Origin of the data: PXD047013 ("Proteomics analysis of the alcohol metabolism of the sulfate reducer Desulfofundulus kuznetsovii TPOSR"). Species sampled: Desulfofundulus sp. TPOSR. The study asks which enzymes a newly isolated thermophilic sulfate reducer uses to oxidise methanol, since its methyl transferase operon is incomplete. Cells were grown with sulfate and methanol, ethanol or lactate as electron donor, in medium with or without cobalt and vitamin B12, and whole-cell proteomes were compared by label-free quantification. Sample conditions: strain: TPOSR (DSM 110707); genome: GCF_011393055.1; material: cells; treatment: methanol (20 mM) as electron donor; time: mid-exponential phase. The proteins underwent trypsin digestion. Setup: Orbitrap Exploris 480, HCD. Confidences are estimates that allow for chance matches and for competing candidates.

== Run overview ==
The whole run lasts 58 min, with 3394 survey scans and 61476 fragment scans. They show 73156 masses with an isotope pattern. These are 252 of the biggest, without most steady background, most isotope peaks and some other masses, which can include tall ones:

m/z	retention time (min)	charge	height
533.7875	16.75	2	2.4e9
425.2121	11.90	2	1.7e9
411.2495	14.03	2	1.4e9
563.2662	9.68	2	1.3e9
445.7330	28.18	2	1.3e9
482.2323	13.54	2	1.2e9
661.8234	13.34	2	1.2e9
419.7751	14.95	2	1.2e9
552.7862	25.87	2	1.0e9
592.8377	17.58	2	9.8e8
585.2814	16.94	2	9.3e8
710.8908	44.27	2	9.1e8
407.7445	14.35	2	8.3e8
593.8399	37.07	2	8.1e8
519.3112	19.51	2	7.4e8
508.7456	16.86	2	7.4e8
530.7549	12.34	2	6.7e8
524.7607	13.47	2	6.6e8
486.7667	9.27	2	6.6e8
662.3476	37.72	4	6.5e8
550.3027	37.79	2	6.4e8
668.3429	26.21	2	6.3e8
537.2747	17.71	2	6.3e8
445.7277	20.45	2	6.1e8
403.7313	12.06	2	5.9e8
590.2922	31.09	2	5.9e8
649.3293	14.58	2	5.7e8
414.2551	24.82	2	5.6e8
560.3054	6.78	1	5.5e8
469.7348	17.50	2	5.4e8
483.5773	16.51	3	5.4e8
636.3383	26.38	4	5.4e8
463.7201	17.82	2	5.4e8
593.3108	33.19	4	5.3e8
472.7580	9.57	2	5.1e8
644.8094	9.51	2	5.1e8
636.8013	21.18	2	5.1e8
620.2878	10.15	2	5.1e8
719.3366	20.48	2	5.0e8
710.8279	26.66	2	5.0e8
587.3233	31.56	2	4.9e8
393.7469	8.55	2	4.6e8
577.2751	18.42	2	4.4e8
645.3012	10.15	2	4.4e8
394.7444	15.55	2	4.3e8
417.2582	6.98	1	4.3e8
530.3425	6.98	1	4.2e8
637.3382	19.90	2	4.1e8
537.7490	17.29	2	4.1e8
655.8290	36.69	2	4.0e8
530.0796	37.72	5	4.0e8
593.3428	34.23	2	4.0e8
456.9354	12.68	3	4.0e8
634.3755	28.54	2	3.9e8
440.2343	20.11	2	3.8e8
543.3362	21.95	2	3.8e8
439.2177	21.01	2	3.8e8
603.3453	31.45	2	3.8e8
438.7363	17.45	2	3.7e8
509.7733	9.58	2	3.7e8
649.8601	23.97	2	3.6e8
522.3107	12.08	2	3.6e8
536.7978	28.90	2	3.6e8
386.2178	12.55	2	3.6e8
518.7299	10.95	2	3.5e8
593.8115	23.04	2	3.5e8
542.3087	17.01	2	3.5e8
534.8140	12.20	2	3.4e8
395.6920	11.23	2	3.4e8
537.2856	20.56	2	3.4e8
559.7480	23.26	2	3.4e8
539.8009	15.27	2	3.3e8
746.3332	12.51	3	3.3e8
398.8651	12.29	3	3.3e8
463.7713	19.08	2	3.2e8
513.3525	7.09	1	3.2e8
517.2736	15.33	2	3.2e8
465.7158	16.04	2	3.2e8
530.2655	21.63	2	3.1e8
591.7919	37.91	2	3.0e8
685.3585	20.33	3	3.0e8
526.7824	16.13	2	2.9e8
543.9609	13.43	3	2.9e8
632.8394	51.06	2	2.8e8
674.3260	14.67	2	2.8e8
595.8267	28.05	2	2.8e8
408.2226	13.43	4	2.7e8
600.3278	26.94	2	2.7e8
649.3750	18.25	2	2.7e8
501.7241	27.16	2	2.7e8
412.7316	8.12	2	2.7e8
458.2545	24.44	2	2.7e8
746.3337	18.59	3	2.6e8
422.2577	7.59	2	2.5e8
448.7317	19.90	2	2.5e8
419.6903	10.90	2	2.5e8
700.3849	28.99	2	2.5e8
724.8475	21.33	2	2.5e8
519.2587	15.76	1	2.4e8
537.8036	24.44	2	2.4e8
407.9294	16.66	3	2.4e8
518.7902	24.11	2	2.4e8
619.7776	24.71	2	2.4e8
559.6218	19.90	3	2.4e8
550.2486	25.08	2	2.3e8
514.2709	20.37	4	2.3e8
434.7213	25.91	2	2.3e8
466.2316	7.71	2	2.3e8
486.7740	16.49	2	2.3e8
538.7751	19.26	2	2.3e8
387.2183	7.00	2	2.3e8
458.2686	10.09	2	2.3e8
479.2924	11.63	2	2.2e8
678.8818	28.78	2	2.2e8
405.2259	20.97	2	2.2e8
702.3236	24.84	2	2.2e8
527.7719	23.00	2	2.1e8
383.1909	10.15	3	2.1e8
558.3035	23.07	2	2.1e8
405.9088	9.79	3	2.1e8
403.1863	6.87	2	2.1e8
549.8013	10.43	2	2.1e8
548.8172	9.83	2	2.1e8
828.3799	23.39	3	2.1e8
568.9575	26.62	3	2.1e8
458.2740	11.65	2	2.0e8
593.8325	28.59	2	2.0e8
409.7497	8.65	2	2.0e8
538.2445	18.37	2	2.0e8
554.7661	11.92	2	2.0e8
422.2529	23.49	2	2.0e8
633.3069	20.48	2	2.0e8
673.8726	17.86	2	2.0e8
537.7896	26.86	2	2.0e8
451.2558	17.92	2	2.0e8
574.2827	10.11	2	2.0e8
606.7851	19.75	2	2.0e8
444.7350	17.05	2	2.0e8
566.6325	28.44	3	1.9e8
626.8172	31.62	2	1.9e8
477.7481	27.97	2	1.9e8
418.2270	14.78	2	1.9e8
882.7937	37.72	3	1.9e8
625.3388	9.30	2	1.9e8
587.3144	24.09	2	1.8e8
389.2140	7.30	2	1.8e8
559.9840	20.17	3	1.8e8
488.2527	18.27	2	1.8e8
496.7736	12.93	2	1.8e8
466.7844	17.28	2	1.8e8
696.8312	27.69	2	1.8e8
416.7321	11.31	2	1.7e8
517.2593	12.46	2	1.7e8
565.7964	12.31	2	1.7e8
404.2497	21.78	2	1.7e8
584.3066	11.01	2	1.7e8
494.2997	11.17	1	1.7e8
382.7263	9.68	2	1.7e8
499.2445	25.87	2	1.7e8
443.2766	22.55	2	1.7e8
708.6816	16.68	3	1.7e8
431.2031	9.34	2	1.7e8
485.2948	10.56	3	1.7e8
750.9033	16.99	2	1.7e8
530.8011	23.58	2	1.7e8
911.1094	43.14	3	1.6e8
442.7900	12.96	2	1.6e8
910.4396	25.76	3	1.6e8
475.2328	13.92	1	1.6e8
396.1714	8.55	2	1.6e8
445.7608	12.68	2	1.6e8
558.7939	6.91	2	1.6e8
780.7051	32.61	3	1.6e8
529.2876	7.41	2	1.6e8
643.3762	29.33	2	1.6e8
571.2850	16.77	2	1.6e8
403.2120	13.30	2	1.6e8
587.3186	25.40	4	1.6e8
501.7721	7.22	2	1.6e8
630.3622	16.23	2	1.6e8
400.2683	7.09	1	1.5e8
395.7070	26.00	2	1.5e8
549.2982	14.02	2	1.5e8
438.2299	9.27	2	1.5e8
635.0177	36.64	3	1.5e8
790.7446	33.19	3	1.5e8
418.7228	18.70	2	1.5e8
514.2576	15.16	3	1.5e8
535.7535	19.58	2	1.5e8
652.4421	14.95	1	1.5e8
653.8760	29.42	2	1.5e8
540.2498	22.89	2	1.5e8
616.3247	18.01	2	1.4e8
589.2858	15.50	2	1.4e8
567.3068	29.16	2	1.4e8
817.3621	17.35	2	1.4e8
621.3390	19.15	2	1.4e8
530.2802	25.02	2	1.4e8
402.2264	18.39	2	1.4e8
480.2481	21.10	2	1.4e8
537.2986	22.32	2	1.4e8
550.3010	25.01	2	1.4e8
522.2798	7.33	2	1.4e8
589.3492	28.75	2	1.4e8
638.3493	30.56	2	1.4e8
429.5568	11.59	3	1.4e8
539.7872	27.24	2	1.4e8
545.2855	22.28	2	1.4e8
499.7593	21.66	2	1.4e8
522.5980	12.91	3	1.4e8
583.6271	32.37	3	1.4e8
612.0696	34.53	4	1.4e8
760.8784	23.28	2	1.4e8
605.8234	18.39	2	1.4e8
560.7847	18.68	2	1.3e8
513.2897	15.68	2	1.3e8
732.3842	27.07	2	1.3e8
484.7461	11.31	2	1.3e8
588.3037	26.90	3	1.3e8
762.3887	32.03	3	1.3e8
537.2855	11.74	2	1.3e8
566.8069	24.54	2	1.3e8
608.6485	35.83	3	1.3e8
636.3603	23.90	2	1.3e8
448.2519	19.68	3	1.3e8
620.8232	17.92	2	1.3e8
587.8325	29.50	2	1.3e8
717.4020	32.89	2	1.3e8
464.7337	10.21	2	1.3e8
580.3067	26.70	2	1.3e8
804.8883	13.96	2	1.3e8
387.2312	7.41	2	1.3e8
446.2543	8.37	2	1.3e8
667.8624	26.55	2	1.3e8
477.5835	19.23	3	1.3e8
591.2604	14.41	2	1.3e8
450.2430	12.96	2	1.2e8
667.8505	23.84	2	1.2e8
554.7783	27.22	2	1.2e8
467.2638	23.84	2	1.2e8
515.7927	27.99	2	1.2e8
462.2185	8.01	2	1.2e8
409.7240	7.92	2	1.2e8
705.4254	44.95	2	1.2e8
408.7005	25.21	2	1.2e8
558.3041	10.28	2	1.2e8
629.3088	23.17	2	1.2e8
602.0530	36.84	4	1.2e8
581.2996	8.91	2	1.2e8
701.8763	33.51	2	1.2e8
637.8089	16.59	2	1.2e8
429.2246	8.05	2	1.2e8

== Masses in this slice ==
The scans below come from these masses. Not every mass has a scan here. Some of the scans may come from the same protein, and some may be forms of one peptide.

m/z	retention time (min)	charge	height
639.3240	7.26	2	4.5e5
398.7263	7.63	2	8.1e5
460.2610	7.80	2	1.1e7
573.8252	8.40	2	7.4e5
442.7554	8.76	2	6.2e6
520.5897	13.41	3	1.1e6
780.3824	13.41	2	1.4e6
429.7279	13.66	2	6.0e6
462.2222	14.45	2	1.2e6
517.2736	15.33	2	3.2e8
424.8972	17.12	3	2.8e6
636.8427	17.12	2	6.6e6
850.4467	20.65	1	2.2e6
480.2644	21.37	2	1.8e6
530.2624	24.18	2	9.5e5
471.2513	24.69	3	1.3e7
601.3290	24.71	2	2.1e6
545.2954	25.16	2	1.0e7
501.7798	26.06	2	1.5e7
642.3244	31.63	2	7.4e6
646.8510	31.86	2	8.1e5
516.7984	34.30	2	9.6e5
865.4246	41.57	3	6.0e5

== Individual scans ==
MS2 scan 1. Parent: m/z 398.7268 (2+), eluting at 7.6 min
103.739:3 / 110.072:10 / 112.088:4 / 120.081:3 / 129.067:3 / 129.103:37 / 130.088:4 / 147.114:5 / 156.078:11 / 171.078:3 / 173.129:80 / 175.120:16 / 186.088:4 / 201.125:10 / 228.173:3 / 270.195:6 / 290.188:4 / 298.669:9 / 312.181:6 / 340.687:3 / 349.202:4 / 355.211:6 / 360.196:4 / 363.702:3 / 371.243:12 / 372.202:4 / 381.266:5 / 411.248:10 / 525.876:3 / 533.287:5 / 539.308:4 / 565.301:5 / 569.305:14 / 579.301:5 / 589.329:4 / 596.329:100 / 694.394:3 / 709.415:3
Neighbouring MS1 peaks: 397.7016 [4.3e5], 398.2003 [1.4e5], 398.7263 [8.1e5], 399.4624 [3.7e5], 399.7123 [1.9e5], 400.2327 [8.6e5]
Candidate: SIGQVHR
Probability correct: 0.99
Fragment matches:
110.072 → imm H
112.088 → imm R-NH3
173.129 → a2
175.120 → y1
186.088 → internal GQ
201.125 → b2
298.669 → y5^2
312.181 → y2
355.211 → y6^2
411.248 → y3
539.308 → y4
579.301 → y5-NH3
596.329 → y5
709.415 → y6

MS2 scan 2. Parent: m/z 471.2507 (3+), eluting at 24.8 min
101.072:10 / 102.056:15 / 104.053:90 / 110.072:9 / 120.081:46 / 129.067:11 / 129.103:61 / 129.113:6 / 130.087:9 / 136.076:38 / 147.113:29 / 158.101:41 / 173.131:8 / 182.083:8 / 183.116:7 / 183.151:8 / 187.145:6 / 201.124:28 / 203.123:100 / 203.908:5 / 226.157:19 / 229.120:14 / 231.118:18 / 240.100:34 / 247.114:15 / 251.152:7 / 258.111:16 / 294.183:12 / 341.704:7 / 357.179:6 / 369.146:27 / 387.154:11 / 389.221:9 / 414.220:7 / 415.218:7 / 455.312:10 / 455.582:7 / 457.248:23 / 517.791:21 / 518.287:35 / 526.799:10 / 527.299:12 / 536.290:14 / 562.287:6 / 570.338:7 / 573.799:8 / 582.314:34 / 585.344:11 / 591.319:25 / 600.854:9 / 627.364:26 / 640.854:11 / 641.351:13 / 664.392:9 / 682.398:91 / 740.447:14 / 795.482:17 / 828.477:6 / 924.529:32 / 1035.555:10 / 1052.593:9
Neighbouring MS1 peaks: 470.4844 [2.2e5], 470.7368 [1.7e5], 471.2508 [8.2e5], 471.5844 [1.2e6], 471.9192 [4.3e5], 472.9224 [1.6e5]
Candidate: MVEQELPKYFK
Probability correct: 0.99
Fragment matches:
101.072 → imm Q
102.056 → imm E
104.053 → imm M
120.081 → imm F
129.103 → y1-H2O
130.087 → y1-NH3
136.076 → imm Y
147.113 → y1
201.124 → internal VE-CO
203.123 → a2
226.157 → internal PK
229.120 → internal VE
231.118 → b2
240.100 → internal EQ-H2O
258.111 → internal EQ
294.183 → y2
341.704 → y5^2
357.179 → internal VEQ
369.146 → internal EQE-H2O
387.154 → internal EQE
389.221 → internal PKY
457.248 → y3
517.791 → y8-H2O^2
518.287 → y8-NH3^2
526.799 → y8^2
527.299 → y8^2+i
536.290 → internal PKYF
582.314 → y9-H2O^2
585.344 → y4
591.319 → y9^2
640.854 → y10^2
641.351 → y10^2+i
682.398 → y5
795.482 → y6
924.529 → y7
1035.555 → y8-NH3
1052.593 → y8

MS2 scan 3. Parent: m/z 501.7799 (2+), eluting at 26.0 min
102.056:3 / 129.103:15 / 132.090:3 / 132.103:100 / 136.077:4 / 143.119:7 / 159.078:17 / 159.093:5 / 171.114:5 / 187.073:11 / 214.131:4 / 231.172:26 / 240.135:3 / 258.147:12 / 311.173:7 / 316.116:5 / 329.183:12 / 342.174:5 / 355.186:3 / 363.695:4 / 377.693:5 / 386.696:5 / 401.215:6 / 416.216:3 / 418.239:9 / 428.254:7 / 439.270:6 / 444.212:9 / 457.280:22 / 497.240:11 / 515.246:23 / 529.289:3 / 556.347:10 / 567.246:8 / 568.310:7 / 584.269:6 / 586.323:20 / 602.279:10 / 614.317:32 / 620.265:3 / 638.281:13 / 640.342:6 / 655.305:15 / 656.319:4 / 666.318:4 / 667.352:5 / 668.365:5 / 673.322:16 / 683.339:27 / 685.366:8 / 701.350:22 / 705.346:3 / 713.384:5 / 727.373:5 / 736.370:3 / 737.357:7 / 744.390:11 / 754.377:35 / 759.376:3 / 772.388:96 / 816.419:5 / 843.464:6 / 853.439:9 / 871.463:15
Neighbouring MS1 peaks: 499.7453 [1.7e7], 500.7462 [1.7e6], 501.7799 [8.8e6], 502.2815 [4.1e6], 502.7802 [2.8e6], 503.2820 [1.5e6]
Candidate: DAEKAVSAVL
Probability correct: 0.99
Fragment matches:
102.056 → imm E
132.103 → y1
143.119 → internal AV-CO
159.078 → a2
171.114 → internal AV
187.073 → b2
231.172 → y2
240.135 → internal EK-H2O
258.147 → internal EK
311.173 → internal AEK-H2O
316.116 → b3
329.183 → internal AEK
342.174 → b7-H2O^2
377.693 → b8-H2O^2
386.696 → b8^2
416.216 → a4
428.254 → internal EKAV
444.212 → b4
497.240 → b5-H2O
515.246 → b5
586.323 → a6
614.317 → b6
683.339 → b7-H2O
701.350 → b7
744.390 → a8
754.377 → b8-H2O
772.388 → b8
843.464 → a9
853.439 → b9-H2O
871.463 → b9

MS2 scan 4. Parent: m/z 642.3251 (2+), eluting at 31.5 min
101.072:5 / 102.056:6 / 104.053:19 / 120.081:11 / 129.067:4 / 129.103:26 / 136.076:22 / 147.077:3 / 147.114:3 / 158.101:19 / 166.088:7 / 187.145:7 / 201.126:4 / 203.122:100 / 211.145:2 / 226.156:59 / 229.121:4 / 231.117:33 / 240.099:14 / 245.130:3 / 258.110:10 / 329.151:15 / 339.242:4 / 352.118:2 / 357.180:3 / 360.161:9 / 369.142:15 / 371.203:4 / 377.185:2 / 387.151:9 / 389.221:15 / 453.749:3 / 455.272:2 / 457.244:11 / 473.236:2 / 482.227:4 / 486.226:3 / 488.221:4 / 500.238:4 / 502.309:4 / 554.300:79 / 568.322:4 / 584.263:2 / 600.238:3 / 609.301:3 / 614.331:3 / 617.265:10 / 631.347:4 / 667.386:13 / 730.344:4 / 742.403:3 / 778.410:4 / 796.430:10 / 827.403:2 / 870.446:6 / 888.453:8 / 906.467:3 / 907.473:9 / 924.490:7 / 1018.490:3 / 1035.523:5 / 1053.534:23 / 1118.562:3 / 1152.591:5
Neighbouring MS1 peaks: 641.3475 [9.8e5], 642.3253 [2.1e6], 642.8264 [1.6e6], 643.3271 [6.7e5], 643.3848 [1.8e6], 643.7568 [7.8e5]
Against scan 2, the neutral mass is about 128.09 Da lighter. Recurring here: scan 2's b2. Moved by the same mass: scan 2's y2 to 166.088 (y1 here), y3 to 329.151 (y2 here), y4 to 457.244 (y3 here), y5 to 554.300 (y4 here), y6 to 667.386 (y5 here).
Candidate: MVEQELPKYF
Probability correct: 0.99
Fragment matches:
101.072 → imm Q
102.056 → imm E
104.053 → imm M
120.081 → imm F
136.076 → imm Y
166.088 → y1
201.126 → internal VE-CO
203.122 → a2
211.145 → internal LP
226.156 → internal PK
229.121 → internal VE
231.117 → b2
240.099 → internal EQ-H2O
258.110 → internal EQ
329.151 → y2
339.242 → internal LPK
357.180 → internal VEQ
360.161 → b3
369.142 → internal EQE-H2O
387.151 → internal EQE
389.221 → internal PKY
457.244 → y3
486.226 → internal VEQE
488.221 → b4
500.238 → internal EQEL
502.309 → internal LPKY
554.300 → y4
600.238 → b5-NH3
617.265 → b5
667.386 → y5
730.344 → b6
796.430 → y6
827.403 → b7
924.490 → y7
1035.523 → y8-H2O
1053.534 → y8
1118.562 → b9
1152.591 → y9

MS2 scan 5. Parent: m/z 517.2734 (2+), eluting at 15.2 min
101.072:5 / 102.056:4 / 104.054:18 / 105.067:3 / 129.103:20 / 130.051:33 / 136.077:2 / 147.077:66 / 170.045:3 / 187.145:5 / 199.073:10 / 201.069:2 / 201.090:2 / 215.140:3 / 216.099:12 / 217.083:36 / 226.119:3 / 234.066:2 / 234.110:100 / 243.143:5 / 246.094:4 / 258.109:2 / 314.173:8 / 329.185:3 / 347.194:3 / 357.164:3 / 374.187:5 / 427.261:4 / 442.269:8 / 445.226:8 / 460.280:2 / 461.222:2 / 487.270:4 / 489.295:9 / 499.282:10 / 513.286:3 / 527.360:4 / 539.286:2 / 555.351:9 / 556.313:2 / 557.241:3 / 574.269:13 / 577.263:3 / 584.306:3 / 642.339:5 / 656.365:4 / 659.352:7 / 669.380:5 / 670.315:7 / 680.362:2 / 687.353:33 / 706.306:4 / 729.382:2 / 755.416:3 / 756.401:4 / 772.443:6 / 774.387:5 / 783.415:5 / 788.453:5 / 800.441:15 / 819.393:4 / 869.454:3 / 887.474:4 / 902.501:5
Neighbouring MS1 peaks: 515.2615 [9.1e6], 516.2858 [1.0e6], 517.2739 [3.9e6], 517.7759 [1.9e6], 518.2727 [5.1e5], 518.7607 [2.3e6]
Candidate: MNKAELISQ
Probability correct: 0.99
Fragment matches:
101.072 → imm Q
102.056 → imm E
104.054 → imm M
130.051 → y1-NH3
147.077 → y1
201.090 → internal AE
216.099 → y2-H2O
217.083 → y2-NH3
234.110 → y2
246.094 → b2
314.173 → internal AEL
329.185 → y3-H2O
347.194 → y3
357.164 → b3-NH3
374.187 → b3
427.261 → internal AELI
442.269 → y4-H2O
445.226 → b4
460.280 → y4
557.241 → b5-NH3
574.269 → b5
687.353 → b6
772.443 → a7
783.415 → b7-NH3
788.453 → y7
800.441 → b7
869.454 → b8-H2O
887.474 → b8
902.501 → y8

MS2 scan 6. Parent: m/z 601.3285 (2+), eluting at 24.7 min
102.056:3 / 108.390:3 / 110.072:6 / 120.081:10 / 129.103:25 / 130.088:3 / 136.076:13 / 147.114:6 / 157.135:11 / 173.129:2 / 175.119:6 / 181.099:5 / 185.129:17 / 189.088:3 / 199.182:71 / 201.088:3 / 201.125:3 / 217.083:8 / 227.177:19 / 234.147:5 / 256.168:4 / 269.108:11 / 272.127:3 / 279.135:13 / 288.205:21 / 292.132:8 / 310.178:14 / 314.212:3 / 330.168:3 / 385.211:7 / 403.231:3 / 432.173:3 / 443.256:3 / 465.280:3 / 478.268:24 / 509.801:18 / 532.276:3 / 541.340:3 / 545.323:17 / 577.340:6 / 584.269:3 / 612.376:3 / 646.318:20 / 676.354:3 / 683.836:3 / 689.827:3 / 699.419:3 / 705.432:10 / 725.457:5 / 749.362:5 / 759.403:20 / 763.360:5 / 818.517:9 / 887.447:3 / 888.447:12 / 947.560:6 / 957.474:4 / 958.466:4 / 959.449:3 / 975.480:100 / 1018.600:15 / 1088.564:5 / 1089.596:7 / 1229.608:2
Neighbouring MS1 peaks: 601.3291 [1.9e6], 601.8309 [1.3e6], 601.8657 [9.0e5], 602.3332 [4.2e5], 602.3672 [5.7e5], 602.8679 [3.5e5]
Candidate: LISEINEDLR
Probability correct: 0.99
Fragment matches:
102.056 → imm E
173.129 → internal IS-CO
175.119 → y1
189.088 → internal SE-CO
199.182 → a2
201.125 → internal IS
217.083 → internal SE
227.177 → b2
288.205 → y2
314.212 → b3
330.168 → internal ISE
403.231 → y3
443.256 → b4
532.276 → y4
646.318 → y5
759.403 → y6
888.447 → y7
957.474 → y8-H2O
975.480 → y8
1088.564 → y9
Probably co-isolated: IAAELKVPFSK (2+), giving y1 147.114, b2 185.129, y2 234.147, b3 256.168, b4 385.211, y4 478.268, y5 577.340, y6 705.432, b7 725.457, y7 818.517, y8 947.560, y9 1018.600

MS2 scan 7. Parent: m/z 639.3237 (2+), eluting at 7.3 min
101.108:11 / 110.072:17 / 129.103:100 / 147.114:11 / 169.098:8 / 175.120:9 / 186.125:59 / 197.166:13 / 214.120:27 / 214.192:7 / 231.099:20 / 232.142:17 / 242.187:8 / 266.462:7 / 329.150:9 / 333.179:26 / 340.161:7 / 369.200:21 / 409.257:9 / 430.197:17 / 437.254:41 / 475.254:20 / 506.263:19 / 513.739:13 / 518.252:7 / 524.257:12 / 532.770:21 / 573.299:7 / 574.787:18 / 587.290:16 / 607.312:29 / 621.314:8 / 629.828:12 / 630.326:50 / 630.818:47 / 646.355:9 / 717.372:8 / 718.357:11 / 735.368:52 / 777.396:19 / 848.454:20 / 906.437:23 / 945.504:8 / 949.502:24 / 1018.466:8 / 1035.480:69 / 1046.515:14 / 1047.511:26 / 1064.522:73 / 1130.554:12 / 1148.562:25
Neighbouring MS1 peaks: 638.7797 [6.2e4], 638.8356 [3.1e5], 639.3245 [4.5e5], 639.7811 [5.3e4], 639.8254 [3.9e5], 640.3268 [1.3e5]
Candidate: NVDTIQTHHGR
Probability correct: 0.99
Fragment matches:
110.072 → imm H
175.120 → y1
186.125 → a2
214.120 → b2
232.142 → y2
329.150 → b3
369.200 → y3
430.197 → b4
475.254 → y8^2
506.263 → y4
524.257 → y9-NH3^2
532.770 → y9^2
573.299 → y10-H2O^2
607.312 → y5
630.326 → prec-H2O^2
630.818 → prec-NH3^2
735.368 → y6
848.454 → y7
949.502 → y8
1046.515 → b9
1047.511 → y9-NH3
1064.522 → y9

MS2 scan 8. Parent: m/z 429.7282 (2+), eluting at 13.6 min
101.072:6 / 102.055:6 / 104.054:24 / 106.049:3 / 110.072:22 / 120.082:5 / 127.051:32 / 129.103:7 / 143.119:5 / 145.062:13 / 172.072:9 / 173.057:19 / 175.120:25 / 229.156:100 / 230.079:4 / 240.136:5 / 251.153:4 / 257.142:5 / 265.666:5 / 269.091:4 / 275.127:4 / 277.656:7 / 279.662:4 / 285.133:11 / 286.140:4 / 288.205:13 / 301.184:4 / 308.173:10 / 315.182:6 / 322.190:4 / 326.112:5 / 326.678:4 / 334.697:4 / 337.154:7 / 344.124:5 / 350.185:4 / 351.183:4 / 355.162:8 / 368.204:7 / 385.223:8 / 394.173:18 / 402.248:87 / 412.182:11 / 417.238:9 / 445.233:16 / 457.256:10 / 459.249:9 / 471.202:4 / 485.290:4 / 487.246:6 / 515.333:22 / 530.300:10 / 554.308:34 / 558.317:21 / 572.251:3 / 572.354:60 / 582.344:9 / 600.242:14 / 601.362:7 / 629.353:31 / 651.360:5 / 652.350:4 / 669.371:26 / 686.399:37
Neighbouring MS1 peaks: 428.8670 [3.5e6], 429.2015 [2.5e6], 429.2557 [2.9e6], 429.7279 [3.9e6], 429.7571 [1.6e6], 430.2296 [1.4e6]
Candidate: GDNGINIR
Probability correct: 0.99
Fragment matches:
145.062 → a2
173.057 → b2
175.120 → y1
269.091 → b3-H2O
288.205 → y2
326.112 → b4-H2O
344.124 → b4
385.223 → y3-NH3
402.248 → y3
515.333 → y4
572.354 → y5
669.371 → y6-NH3
686.399 → y6

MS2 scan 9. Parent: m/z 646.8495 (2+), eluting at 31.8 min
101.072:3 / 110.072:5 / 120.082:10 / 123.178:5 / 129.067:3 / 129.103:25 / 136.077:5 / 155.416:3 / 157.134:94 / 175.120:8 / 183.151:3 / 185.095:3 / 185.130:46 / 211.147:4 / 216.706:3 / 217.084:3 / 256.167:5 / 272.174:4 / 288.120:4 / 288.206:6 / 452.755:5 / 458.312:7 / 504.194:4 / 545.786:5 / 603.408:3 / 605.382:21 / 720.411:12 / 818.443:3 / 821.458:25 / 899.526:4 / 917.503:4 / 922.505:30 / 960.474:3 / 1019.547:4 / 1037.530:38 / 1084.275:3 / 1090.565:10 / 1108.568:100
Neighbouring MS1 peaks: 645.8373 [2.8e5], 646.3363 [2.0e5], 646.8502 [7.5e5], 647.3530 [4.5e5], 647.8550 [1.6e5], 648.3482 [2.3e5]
Candidate: AIADTTDFGILR
Probability correct: 0.99
Fragment matches:
120.082 → imm F
157.134 → a2
175.120 → y1
185.130 → b2
217.084 → internal DT
256.167 → b3
288.120 → internal ADT
288.206 → y2
452.755 → y8-H2O^2
458.312 → y4
545.786 → y10-H2O^2
605.382 → y5
720.411 → y6
821.458 → y7
922.505 → y8
1037.530 → y9
1090.565 → y10-H2O
1108.568 → y10

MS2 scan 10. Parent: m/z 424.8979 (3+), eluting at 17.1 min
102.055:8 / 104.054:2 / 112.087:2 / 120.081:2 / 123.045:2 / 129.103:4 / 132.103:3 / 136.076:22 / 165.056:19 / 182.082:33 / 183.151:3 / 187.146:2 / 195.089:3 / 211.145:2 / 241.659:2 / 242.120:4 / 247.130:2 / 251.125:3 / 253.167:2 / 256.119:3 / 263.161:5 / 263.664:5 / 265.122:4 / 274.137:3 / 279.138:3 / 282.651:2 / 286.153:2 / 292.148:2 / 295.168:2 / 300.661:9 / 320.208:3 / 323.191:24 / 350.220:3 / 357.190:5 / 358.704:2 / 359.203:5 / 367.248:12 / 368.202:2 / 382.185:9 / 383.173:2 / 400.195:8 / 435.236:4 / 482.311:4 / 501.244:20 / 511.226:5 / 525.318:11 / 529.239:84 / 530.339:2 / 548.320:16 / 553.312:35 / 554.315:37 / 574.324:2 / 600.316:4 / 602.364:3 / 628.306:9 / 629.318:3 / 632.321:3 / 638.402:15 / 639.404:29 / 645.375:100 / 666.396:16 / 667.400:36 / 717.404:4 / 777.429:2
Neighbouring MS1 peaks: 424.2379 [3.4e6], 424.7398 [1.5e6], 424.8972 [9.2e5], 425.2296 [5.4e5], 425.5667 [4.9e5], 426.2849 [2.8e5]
Candidate: ERNEVPLRPY
Probability correct: 0.99
Fragment matches:
102.055 → a1
112.087 → imm R-NH3
136.076 → imm Y
182.082 → y1
183.151 → internal PL-CO
211.145 → internal PL
256.119 → b4-H2O^2
265.122 → b4^2
279.138 → y2
286.153 → b2
323.191 → y5^2
367.248 → internal PLR
382.185 → b3-H2O
383.173 → b3-NH3
400.195 → b3
435.236 → y3
501.244 → a4
511.226 → b4-H2O
529.239 → b4
548.320 → y4
600.316 → a5
628.306 → b5
645.375 → y5

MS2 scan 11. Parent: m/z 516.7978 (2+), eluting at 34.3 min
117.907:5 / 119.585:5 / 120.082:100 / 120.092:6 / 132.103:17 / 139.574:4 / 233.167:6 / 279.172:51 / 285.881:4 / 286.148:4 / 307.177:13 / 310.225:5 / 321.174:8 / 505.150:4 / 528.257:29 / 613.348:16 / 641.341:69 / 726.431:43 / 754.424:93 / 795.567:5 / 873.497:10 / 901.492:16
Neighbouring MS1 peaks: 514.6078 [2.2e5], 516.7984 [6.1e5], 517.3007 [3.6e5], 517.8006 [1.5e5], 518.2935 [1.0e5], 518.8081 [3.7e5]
Candidate: ERQNLIFL
Probability correct: 0.99
Fragment matches:
120.082 → imm F
132.103 → y1
279.172 → y2
321.174 → b5^2
528.257 → b4
613.348 → a5
641.341 → b5
726.431 → a6
754.424 → b6
873.497 → a7
901.492 → b7

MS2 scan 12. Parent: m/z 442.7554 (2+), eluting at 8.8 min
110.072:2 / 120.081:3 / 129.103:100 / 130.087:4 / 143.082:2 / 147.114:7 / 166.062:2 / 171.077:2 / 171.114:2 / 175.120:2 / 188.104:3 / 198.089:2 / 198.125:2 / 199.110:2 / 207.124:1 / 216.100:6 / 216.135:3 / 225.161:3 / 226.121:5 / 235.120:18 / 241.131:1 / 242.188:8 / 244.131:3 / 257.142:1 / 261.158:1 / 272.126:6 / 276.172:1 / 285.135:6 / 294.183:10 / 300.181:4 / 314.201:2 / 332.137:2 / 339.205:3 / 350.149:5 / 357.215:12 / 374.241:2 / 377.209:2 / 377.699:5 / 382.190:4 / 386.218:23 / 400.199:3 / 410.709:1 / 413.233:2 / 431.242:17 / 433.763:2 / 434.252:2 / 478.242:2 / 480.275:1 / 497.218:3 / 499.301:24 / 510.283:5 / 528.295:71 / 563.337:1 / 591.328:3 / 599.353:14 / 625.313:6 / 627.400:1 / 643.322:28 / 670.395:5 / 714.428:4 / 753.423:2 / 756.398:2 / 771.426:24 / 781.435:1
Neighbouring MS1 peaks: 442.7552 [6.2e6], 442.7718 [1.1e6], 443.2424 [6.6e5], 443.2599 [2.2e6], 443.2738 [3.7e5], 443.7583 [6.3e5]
Candidate: LKDPHFK
Probability correct: 0.99
Fragment matches:
110.072 → imm H
120.081 → imm F
129.103 → y1-H2O
130.087 → y1-NH3
147.114 → y1
207.124 → internal PH-CO
216.135 → internal KD-CO
225.161 → b2-NH3
235.120 → internal PH
242.188 → b2
244.131 → internal KD
257.142 → internal HF-CO
276.172 → y2-H2O
285.135 → internal HF
294.183 → y2
339.205 → b3-H2O
350.149 → internal DPH
357.215 → b3
377.209 → y6-H2O^2
377.699 → y6-NH3^2
382.190 → internal PHF
386.218 → y6^2
413.233 → y3-H2O
431.242 → y3
478.242 → internal KDPH
497.218 → internal DPHF
510.283 → y4-H2O
528.295 → y4
563.337 → a5
591.328 → b5
625.313 → y5-H2O
643.322 → y5
771.426 → y6

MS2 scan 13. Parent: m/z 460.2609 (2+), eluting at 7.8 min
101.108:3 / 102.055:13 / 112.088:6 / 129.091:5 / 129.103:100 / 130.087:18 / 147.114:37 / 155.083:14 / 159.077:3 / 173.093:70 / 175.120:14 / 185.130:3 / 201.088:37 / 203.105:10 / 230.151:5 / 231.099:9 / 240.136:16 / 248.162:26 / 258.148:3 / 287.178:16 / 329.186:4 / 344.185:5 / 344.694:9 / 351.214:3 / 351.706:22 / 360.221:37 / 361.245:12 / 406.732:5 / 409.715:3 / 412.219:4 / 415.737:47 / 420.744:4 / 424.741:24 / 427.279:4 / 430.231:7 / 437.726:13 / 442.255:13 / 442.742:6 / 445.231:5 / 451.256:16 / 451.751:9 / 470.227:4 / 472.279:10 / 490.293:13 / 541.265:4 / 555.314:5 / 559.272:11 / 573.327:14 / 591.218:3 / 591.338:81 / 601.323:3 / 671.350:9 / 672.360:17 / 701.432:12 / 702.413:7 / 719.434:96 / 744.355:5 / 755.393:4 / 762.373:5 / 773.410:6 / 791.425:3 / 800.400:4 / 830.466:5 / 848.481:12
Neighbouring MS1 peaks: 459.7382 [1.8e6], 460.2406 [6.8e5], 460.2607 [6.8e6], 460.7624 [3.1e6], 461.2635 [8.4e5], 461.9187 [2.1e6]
Candidate: AEKTELTK
Probability correct: 0.99
Fragment matches:
101.108 → imm K
102.055 → imm E
129.103 → y1-H2O
130.087 → y1-NH3
147.114 → y1
173.093 → a2
201.088 → b2
203.105 → internal TE-CO
230.151 → y2-H2O
231.099 → internal TE
240.136 → internal EK-H2O
248.162 → y2
258.148 → internal EK
329.186 → b3
344.185 → internal TEL
351.214 → y6-H2O^2
351.706 → y6-NH3^2
360.221 → y6^2
361.245 → y3
412.219 → b4-H2O
415.737 → y7-H2O^2
424.741 → y7^2
430.231 → b4
445.231 → internal TELT
451.256 → prec-H2O^2
451.751 → prec-NH3^2
472.279 → y4-H2O
490.293 → y4
541.265 → b5-H2O
559.272 → b5
573.327 → y5-H2O
591.338 → y5
672.360 → b6
702.413 → y6-NH3
719.434 → y6
755.393 → b7-H2O
773.410 → b7
830.466 → y7-H2O
848.481 → y7

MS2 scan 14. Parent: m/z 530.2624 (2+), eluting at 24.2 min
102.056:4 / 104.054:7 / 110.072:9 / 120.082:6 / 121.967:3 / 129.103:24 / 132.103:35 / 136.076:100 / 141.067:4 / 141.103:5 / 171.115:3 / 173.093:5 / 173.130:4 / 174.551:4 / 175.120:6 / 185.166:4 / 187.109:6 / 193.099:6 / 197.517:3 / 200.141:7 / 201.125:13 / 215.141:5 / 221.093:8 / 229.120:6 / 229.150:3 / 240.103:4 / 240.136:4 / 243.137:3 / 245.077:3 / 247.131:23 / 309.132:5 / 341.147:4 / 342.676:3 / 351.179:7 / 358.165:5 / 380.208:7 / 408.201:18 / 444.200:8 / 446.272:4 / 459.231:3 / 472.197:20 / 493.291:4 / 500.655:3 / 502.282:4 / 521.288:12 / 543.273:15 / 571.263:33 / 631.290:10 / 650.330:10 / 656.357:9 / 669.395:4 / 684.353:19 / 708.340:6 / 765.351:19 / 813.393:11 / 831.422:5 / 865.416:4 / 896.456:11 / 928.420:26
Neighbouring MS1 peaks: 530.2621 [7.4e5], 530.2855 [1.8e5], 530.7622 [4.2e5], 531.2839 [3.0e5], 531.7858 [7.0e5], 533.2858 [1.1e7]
Candidate: YGGGHVIEDL
Probability correct: 0.99
Fragment matches:
102.056 → imm E
110.072 → imm H
132.103 → y1
136.076 → imm Y
193.099 → a2
215.141 → internal IE-CO
221.093 → b2
229.120 → y2-H2O
243.137 → internal IE
245.077 → internal ED
247.131 → y2
309.132 → internal GGGH
342.676 → b7^2
351.179 → internal GGHV
358.165 → y3-H2O
444.200 → a5
472.197 → b5
543.273 → a6
571.263 → b6
656.357 → a7
684.353 → b7
813.393 → b8
896.456 → y9
928.420 → b9

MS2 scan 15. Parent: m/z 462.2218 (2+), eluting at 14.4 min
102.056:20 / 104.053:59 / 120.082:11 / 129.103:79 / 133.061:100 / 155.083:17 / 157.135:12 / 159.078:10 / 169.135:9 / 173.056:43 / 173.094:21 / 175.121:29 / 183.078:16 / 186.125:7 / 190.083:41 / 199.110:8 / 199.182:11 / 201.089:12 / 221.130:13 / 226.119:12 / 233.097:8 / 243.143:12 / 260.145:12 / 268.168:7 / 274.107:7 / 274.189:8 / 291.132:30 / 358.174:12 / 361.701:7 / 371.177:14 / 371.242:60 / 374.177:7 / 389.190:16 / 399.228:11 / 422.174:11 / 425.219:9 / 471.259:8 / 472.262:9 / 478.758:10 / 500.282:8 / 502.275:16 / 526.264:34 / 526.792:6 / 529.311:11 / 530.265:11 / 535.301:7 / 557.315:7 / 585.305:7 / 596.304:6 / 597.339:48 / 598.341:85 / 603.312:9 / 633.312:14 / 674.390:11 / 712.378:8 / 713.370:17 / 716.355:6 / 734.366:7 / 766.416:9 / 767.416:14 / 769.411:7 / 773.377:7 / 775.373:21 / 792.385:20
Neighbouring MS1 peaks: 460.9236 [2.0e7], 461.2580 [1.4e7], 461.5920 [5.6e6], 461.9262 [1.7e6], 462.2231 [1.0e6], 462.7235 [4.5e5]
Candidate: MKELMTGN
Probability correct: 0.99
Fragment matches:
102.056 → imm E
104.053 → imm M
133.061 → y1
173.056 → y2-NH3
190.083 → y2
260.145 → b2
274.107 → y3-NH3
291.132 → y3
371.177 → b3-H2O
374.177 → internal ELM
389.190 → b3
422.174 → y4
502.275 → b4
633.312 → b5
716.355 → b6-H2O
734.366 → b6
773.377 → b7-H2O
775.373 → y7-NH3
792.385 → y7

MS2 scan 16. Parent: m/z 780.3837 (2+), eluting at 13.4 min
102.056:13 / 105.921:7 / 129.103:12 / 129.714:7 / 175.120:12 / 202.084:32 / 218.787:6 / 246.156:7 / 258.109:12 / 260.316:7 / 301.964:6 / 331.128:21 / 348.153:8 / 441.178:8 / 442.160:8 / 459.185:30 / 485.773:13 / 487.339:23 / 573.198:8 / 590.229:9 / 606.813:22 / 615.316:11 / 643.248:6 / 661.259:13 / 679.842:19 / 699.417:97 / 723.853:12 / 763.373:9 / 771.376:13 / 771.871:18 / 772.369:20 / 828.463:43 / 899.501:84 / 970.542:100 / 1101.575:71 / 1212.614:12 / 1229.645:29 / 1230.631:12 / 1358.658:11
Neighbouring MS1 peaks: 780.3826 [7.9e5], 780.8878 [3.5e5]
Candidate: NSEQMAAEPDKIAR
Probability correct: 0.99
Fragment matches:
102.056 → imm E
175.120 → y1
202.084 → b2
246.156 → y2
258.109 → internal EQ
331.128 → b3
441.178 → b4-H2O
442.160 → b4-NH3
459.185 → b4
485.773 → y9^2
487.339 → y4
573.198 → b5-NH3
590.229 → b5
606.813 → y11-NH3^2
615.316 → y11^2
643.248 → b6-H2O
661.259 → b6
679.842 → y12^2
699.417 → y6
771.376 → prec-H2O^2
771.871 → prec-NH3^2
772.369 → prec-NH3^2+i
828.463 → y7
899.501 → y8
970.542 → y9
1101.575 → y10
1212.614 → y11-NH3
1229.645 → y11
1358.658 → y12

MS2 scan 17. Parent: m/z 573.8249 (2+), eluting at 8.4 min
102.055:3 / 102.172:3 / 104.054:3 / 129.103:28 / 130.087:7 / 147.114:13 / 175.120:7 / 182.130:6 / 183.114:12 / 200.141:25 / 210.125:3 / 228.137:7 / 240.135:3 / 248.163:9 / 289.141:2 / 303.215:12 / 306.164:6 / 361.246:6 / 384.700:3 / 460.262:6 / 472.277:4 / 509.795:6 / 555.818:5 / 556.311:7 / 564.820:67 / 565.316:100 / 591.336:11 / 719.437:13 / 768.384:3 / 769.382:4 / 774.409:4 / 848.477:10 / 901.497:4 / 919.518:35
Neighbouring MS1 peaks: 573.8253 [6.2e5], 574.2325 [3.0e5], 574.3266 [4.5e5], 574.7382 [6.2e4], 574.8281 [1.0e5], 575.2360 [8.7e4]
Relative to scan 13, this peptide measures about 227.13 Da heavier. Recurring here: scan 13's y1, y2, y3, y5, y6 and y7. Shifted by that mass: scan 13's b3 to 556.311 (b5 here).
Candidate: QVAEKTELTK
Probability correct: 0.99
Fragment matches:
102.055 → imm E
129.103 → y1-H2O
130.087 → y1-NH3
147.114 → y1
200.141 → a2
210.125 → b2-H2O
228.137 → b2
248.163 → y2
361.246 → y3
384.700 → b7-H2O^2
460.262 → y8^2
472.277 → y4-H2O
509.795 → y9^2
556.311 → b5
564.820 → prec-H2O^2
565.316 → prec-NH3^2
591.336 → y5
719.437 → y6
769.382 → b7-NH3
848.477 → y7
901.497 → y8-H2O
919.518 → y8

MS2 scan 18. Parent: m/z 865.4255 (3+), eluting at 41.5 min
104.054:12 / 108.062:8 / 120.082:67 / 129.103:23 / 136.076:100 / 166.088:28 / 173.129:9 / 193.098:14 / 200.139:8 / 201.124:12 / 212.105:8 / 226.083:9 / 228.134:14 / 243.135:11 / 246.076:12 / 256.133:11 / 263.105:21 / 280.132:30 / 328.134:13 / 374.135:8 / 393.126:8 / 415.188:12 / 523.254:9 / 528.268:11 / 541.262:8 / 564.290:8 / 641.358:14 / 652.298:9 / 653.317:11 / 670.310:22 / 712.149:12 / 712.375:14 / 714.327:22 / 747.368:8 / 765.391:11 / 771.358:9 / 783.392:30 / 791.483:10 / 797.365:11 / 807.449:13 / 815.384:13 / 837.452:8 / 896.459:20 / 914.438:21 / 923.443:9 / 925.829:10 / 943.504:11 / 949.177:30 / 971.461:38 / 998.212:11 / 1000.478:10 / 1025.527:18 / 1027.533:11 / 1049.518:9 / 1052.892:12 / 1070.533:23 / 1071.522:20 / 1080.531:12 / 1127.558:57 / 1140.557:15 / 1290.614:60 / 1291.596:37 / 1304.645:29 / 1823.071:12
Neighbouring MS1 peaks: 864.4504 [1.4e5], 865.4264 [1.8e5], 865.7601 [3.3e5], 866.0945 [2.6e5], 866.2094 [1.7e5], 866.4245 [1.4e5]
Candidate: GAYEHGVTVGVGYPGTPSTEILENF
Probability correct: 0.90
Fragment matches:
120.082 → imm F
136.076 → imm Y
166.088 → y1
173.129 → internal VT-CO
201.124 → internal VT
243.135 → internal EI
256.133 → internal PGT
263.105 → y2-NH3
280.132 → y2
415.188 → internal PSTE
528.268 → internal PSTEI
541.262 → internal PGTPST
564.290 → b12^2
641.358 → internal PSTEIL
714.327 → b7
747.368 → y6-NH3
797.365 → b8-H2O
815.384 → b8
914.438 → b9
971.461 → b10
1049.518 → y9
1070.533 → b11
1127.558 → b12
1290.614 → b13
1304.645 → y12

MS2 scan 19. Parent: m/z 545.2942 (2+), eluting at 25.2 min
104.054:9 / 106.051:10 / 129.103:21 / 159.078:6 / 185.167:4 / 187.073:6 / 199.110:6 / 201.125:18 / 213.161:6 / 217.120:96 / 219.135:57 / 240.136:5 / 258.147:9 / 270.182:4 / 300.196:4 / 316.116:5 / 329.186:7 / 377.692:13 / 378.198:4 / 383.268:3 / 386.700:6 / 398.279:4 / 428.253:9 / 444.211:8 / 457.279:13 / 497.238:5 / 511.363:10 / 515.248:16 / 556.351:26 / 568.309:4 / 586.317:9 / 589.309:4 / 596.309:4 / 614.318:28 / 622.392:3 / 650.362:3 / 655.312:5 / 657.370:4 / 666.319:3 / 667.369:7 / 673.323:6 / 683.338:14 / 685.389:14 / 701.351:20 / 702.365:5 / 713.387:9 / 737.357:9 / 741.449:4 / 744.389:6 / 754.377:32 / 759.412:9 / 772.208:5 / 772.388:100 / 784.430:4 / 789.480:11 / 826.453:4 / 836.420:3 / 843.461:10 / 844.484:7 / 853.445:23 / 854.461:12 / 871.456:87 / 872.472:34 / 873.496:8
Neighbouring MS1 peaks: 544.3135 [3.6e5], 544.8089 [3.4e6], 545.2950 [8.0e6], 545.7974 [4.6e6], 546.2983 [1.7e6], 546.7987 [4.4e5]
Relative to scan 3, the neutral mass is about 87.03 Da heavier. Recurring here: that scan's b3, b4, b5, b6, b7, b8, b8^2 and b9. Moved by the same mass: that scan's y1 to 219.135 (y2 here).
Candidate: DAEKAVSAVLS
Probability correct: 0.99
Fragment matches:
106.051 → y1
159.078 → a2
185.167 → internal VL-CO
187.073 → b2
201.125 → y2-H2O
213.161 → internal VL
219.135 → y2
240.136 → internal EK-H2O
258.147 → internal EK
300.196 → y3-H2O
316.116 → b3
329.186 → internal AEK
377.692 → b8-H2O^2
386.700 → b8^2
428.253 → internal EKAV
444.211 → b4
497.238 → b5-H2O
515.248 → b5
596.309 → b6-H2O
614.318 → b6
683.338 → b7-H2O
701.351 → b7
744.389 → a8
754.377 → b8-H2O
772.388 → b8
843.461 → a9
853.445 → b9-H2O
871.456 → b9

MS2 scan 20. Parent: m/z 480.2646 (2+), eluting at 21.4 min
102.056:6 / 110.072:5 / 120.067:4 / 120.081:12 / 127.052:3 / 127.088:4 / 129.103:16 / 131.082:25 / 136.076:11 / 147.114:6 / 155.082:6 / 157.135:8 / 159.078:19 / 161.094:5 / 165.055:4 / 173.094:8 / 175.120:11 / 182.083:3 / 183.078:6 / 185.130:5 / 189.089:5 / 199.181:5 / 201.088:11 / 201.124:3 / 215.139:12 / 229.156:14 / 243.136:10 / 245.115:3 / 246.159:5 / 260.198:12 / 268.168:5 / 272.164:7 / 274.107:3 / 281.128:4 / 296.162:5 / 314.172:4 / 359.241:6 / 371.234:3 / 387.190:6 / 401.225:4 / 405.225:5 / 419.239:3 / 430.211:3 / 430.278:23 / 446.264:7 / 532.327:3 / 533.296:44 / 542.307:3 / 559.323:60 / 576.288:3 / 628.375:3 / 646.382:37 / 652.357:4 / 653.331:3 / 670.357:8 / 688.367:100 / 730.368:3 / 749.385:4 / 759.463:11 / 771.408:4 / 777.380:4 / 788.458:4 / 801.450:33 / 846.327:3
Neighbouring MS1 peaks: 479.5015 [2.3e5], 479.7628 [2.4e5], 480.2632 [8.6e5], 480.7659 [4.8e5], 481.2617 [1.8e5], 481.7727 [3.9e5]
Candidate: SAIEEALAR
Probability correct: 0.99
Fragment matches:
102.056 → imm E
131.082 → a2
157.135 → internal AI-CO
159.078 → b2
173.094 → internal EA-CO
175.120 → y1
183.078 → internal EA-H2O
185.130 → internal AI
201.088 → internal EA
215.139 → internal IE-CO
243.136 → internal IE
246.159 → y2
272.164 → b3
296.162 → internal AIE-H2O
314.172 → internal AIE
359.241 → y3
401.225 → y7^2
430.278 → y4
559.323 → y5
670.357 → y6-H2O
688.367 → y6
801.450 → y7

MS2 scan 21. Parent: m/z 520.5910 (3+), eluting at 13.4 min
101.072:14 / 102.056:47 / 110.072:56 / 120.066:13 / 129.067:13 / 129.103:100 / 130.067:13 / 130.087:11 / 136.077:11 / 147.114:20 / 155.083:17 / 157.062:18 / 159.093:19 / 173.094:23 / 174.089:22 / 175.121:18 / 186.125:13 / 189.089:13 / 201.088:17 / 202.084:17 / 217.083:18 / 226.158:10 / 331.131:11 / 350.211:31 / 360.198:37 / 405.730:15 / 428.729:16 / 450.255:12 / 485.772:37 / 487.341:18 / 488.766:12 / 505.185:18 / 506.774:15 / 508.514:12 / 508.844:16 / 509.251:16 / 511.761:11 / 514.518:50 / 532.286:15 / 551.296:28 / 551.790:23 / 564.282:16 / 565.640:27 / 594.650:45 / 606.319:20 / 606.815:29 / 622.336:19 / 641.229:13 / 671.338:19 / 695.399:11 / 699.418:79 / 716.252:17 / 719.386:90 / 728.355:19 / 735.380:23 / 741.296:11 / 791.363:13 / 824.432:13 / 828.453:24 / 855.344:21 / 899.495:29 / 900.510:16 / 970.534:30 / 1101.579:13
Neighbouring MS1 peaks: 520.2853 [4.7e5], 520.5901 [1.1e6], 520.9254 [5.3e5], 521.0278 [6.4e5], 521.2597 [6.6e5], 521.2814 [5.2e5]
The same neutral mass as scan 16, in a different charge state and at about the same time. Recurring here: that scan's y1, y4, y6, y7, y8, y9, y9^2 and y10.
Candidate: NSEQMAAEPDKIAR
Probability correct: 0.99
Fragment matches:
101.072 → imm Q
102.056 → imm E
174.089 → a2
175.121 → y1
202.084 → b2
331.131 → b3
350.211 → y6^2
405.730 → y7-H2O^2
450.255 → y8^2
485.772 → y9^2
487.341 → y4
551.296 → y10^2
606.319 → y11-H2O^2
606.815 → y11-NH3^2
671.338 → y12-NH3^2
699.418 → y6
828.453 → y7
899.495 → y8
970.534 → y9
1101.579 → y10

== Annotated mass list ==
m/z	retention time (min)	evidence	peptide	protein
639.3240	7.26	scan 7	NVDTIQTHHGR	2-oxoglutarate ferredoxin oxidoreductase subunit beta (A0A1M6HU90)
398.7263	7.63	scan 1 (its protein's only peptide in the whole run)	SIGQVHR	AarF/ABC1/UbiB kinase family protein (A0A6N7IPP6) (rests on one peptide)
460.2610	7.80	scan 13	AEKTELTK	DNA-binding protein HU-beta (A0A1M6DV52)
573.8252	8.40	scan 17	QVAEKTELTK	DNA-binding protein HU-beta (A0A1M6DV52)
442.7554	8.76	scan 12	LKDPHFK	Uncharacterized conserved protein, DUF39 family (A0A1M6K6F4)
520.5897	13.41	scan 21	NSEQMAAEPDKIAR	Cyclic nucleotide-binding domain-containing protein (A0A1M6AJ54)
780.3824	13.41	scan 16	NSEQMAAEPDKIAR	Cyclic nucleotide-binding domain-containing protein (A0A1M6AJ54)
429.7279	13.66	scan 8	GDNGINIR	Uncharacterized conserved protein, contains tandem ACT domains (A0A1M6KRE1)
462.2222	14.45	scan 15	MKELMTGN	Indolepyruvate oxidoreductase subunit IorA (A0A1M6KAT7)
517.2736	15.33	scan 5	MNKAELISQ	DNA-binding protein HU-beta (A0A1M6DV52)
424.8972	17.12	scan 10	ERNEVPLRPY	Indolepyruvate oxidoreductase subunit IorA (A0A1M6KAT7)
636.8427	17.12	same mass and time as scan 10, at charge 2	ERNEVPLRPY	Indolepyruvate oxidoreductase subunit IorA (A0A1M6KAT7)
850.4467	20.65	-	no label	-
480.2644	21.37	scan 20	SAIEEALAR	DNA-binding protein HU-beta (A0A1M6DV52)
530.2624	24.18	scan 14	YGGGHVIEDL	Uncharacterized conserved protein, DUF39 family (A0A1M6K6F4)
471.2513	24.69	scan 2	MVEQELPKYFK	2-oxoglutarate ferredoxin oxidoreductase subunit beta (A0A1M6HU90)
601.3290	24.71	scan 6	LISEINEDLR	HepT-like domain-containing protein (A0A1M6K3R2)
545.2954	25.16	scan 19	DAEKAVSAVLS	DNA-binding protein HU-beta (A0A1M6DV52)
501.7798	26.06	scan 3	DAEKAVSAVL	DNA-binding protein HU-beta (A0A1M6DV52)
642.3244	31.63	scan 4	MVEQELPKYF	2-oxoglutarate ferredoxin oxidoreductase subunit beta (A0A1M6HU90)
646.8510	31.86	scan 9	AIADTTDFGILR	Uncharacterized conserved protein, contains tandem ACT domains (A0A1M6KRE1)
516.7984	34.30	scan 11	ERQNLIFL	DUF7744 domain-containing protein (A0A1M6CPV5)
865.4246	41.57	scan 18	GAYEHGVTVGVGYPGTPSTEILENF	Indolepyruvate oxidoreductase subunit IorA (A0A1M6KAT7)

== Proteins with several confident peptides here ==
- Scans 2, 4 and 7: 3 peptides of 2-oxoglutarate ferredoxin oxidoreductase subunit beta (SAMN02745219_02101, A0A1M6HU90, Desulfofundulus thermosubterraneus). These scans cover residues 63-73 and 227-237 of its 254 residues.
- Scans 3, 5, 13, 17, 19 and 20: 6 peptides of DNA-binding protein HU-beta (SAMN02745219_01013, A0A1M6DV52, Desulfofundulus thermosubterraneus). These scans cover residues 1-18 and 20-38 of its 92 residues.
- Scans 8 and 9: 2 peptides of Uncharacterized conserved protein, contains tandem ACT domains (SAMN02745219_02954, A0A1M6KRE1, Desulfofundulus thermosubterraneus). These scans cover residues 25-32 and 35-46 of its 143 residues.
- Scans 10, 15 and 18: 3 peptides of Indolepyruvate oxidoreductase subunit IorA (SAMN02745219_02830, A0A1M6KAT7, Desulfofundulus thermosubterraneus). These scans cover residues 1-8, 14-38 and 173-182 of its 597 residues.
- Scans 12 and 14: 2 peptides of Uncharacterized conserved protein, DUF39 family (SAMN02745219_02792, A0A1M6K6F4, Desulfofundulus thermosubterraneus). These scans cover residues 113-122 and 206-212 of its 397 residues.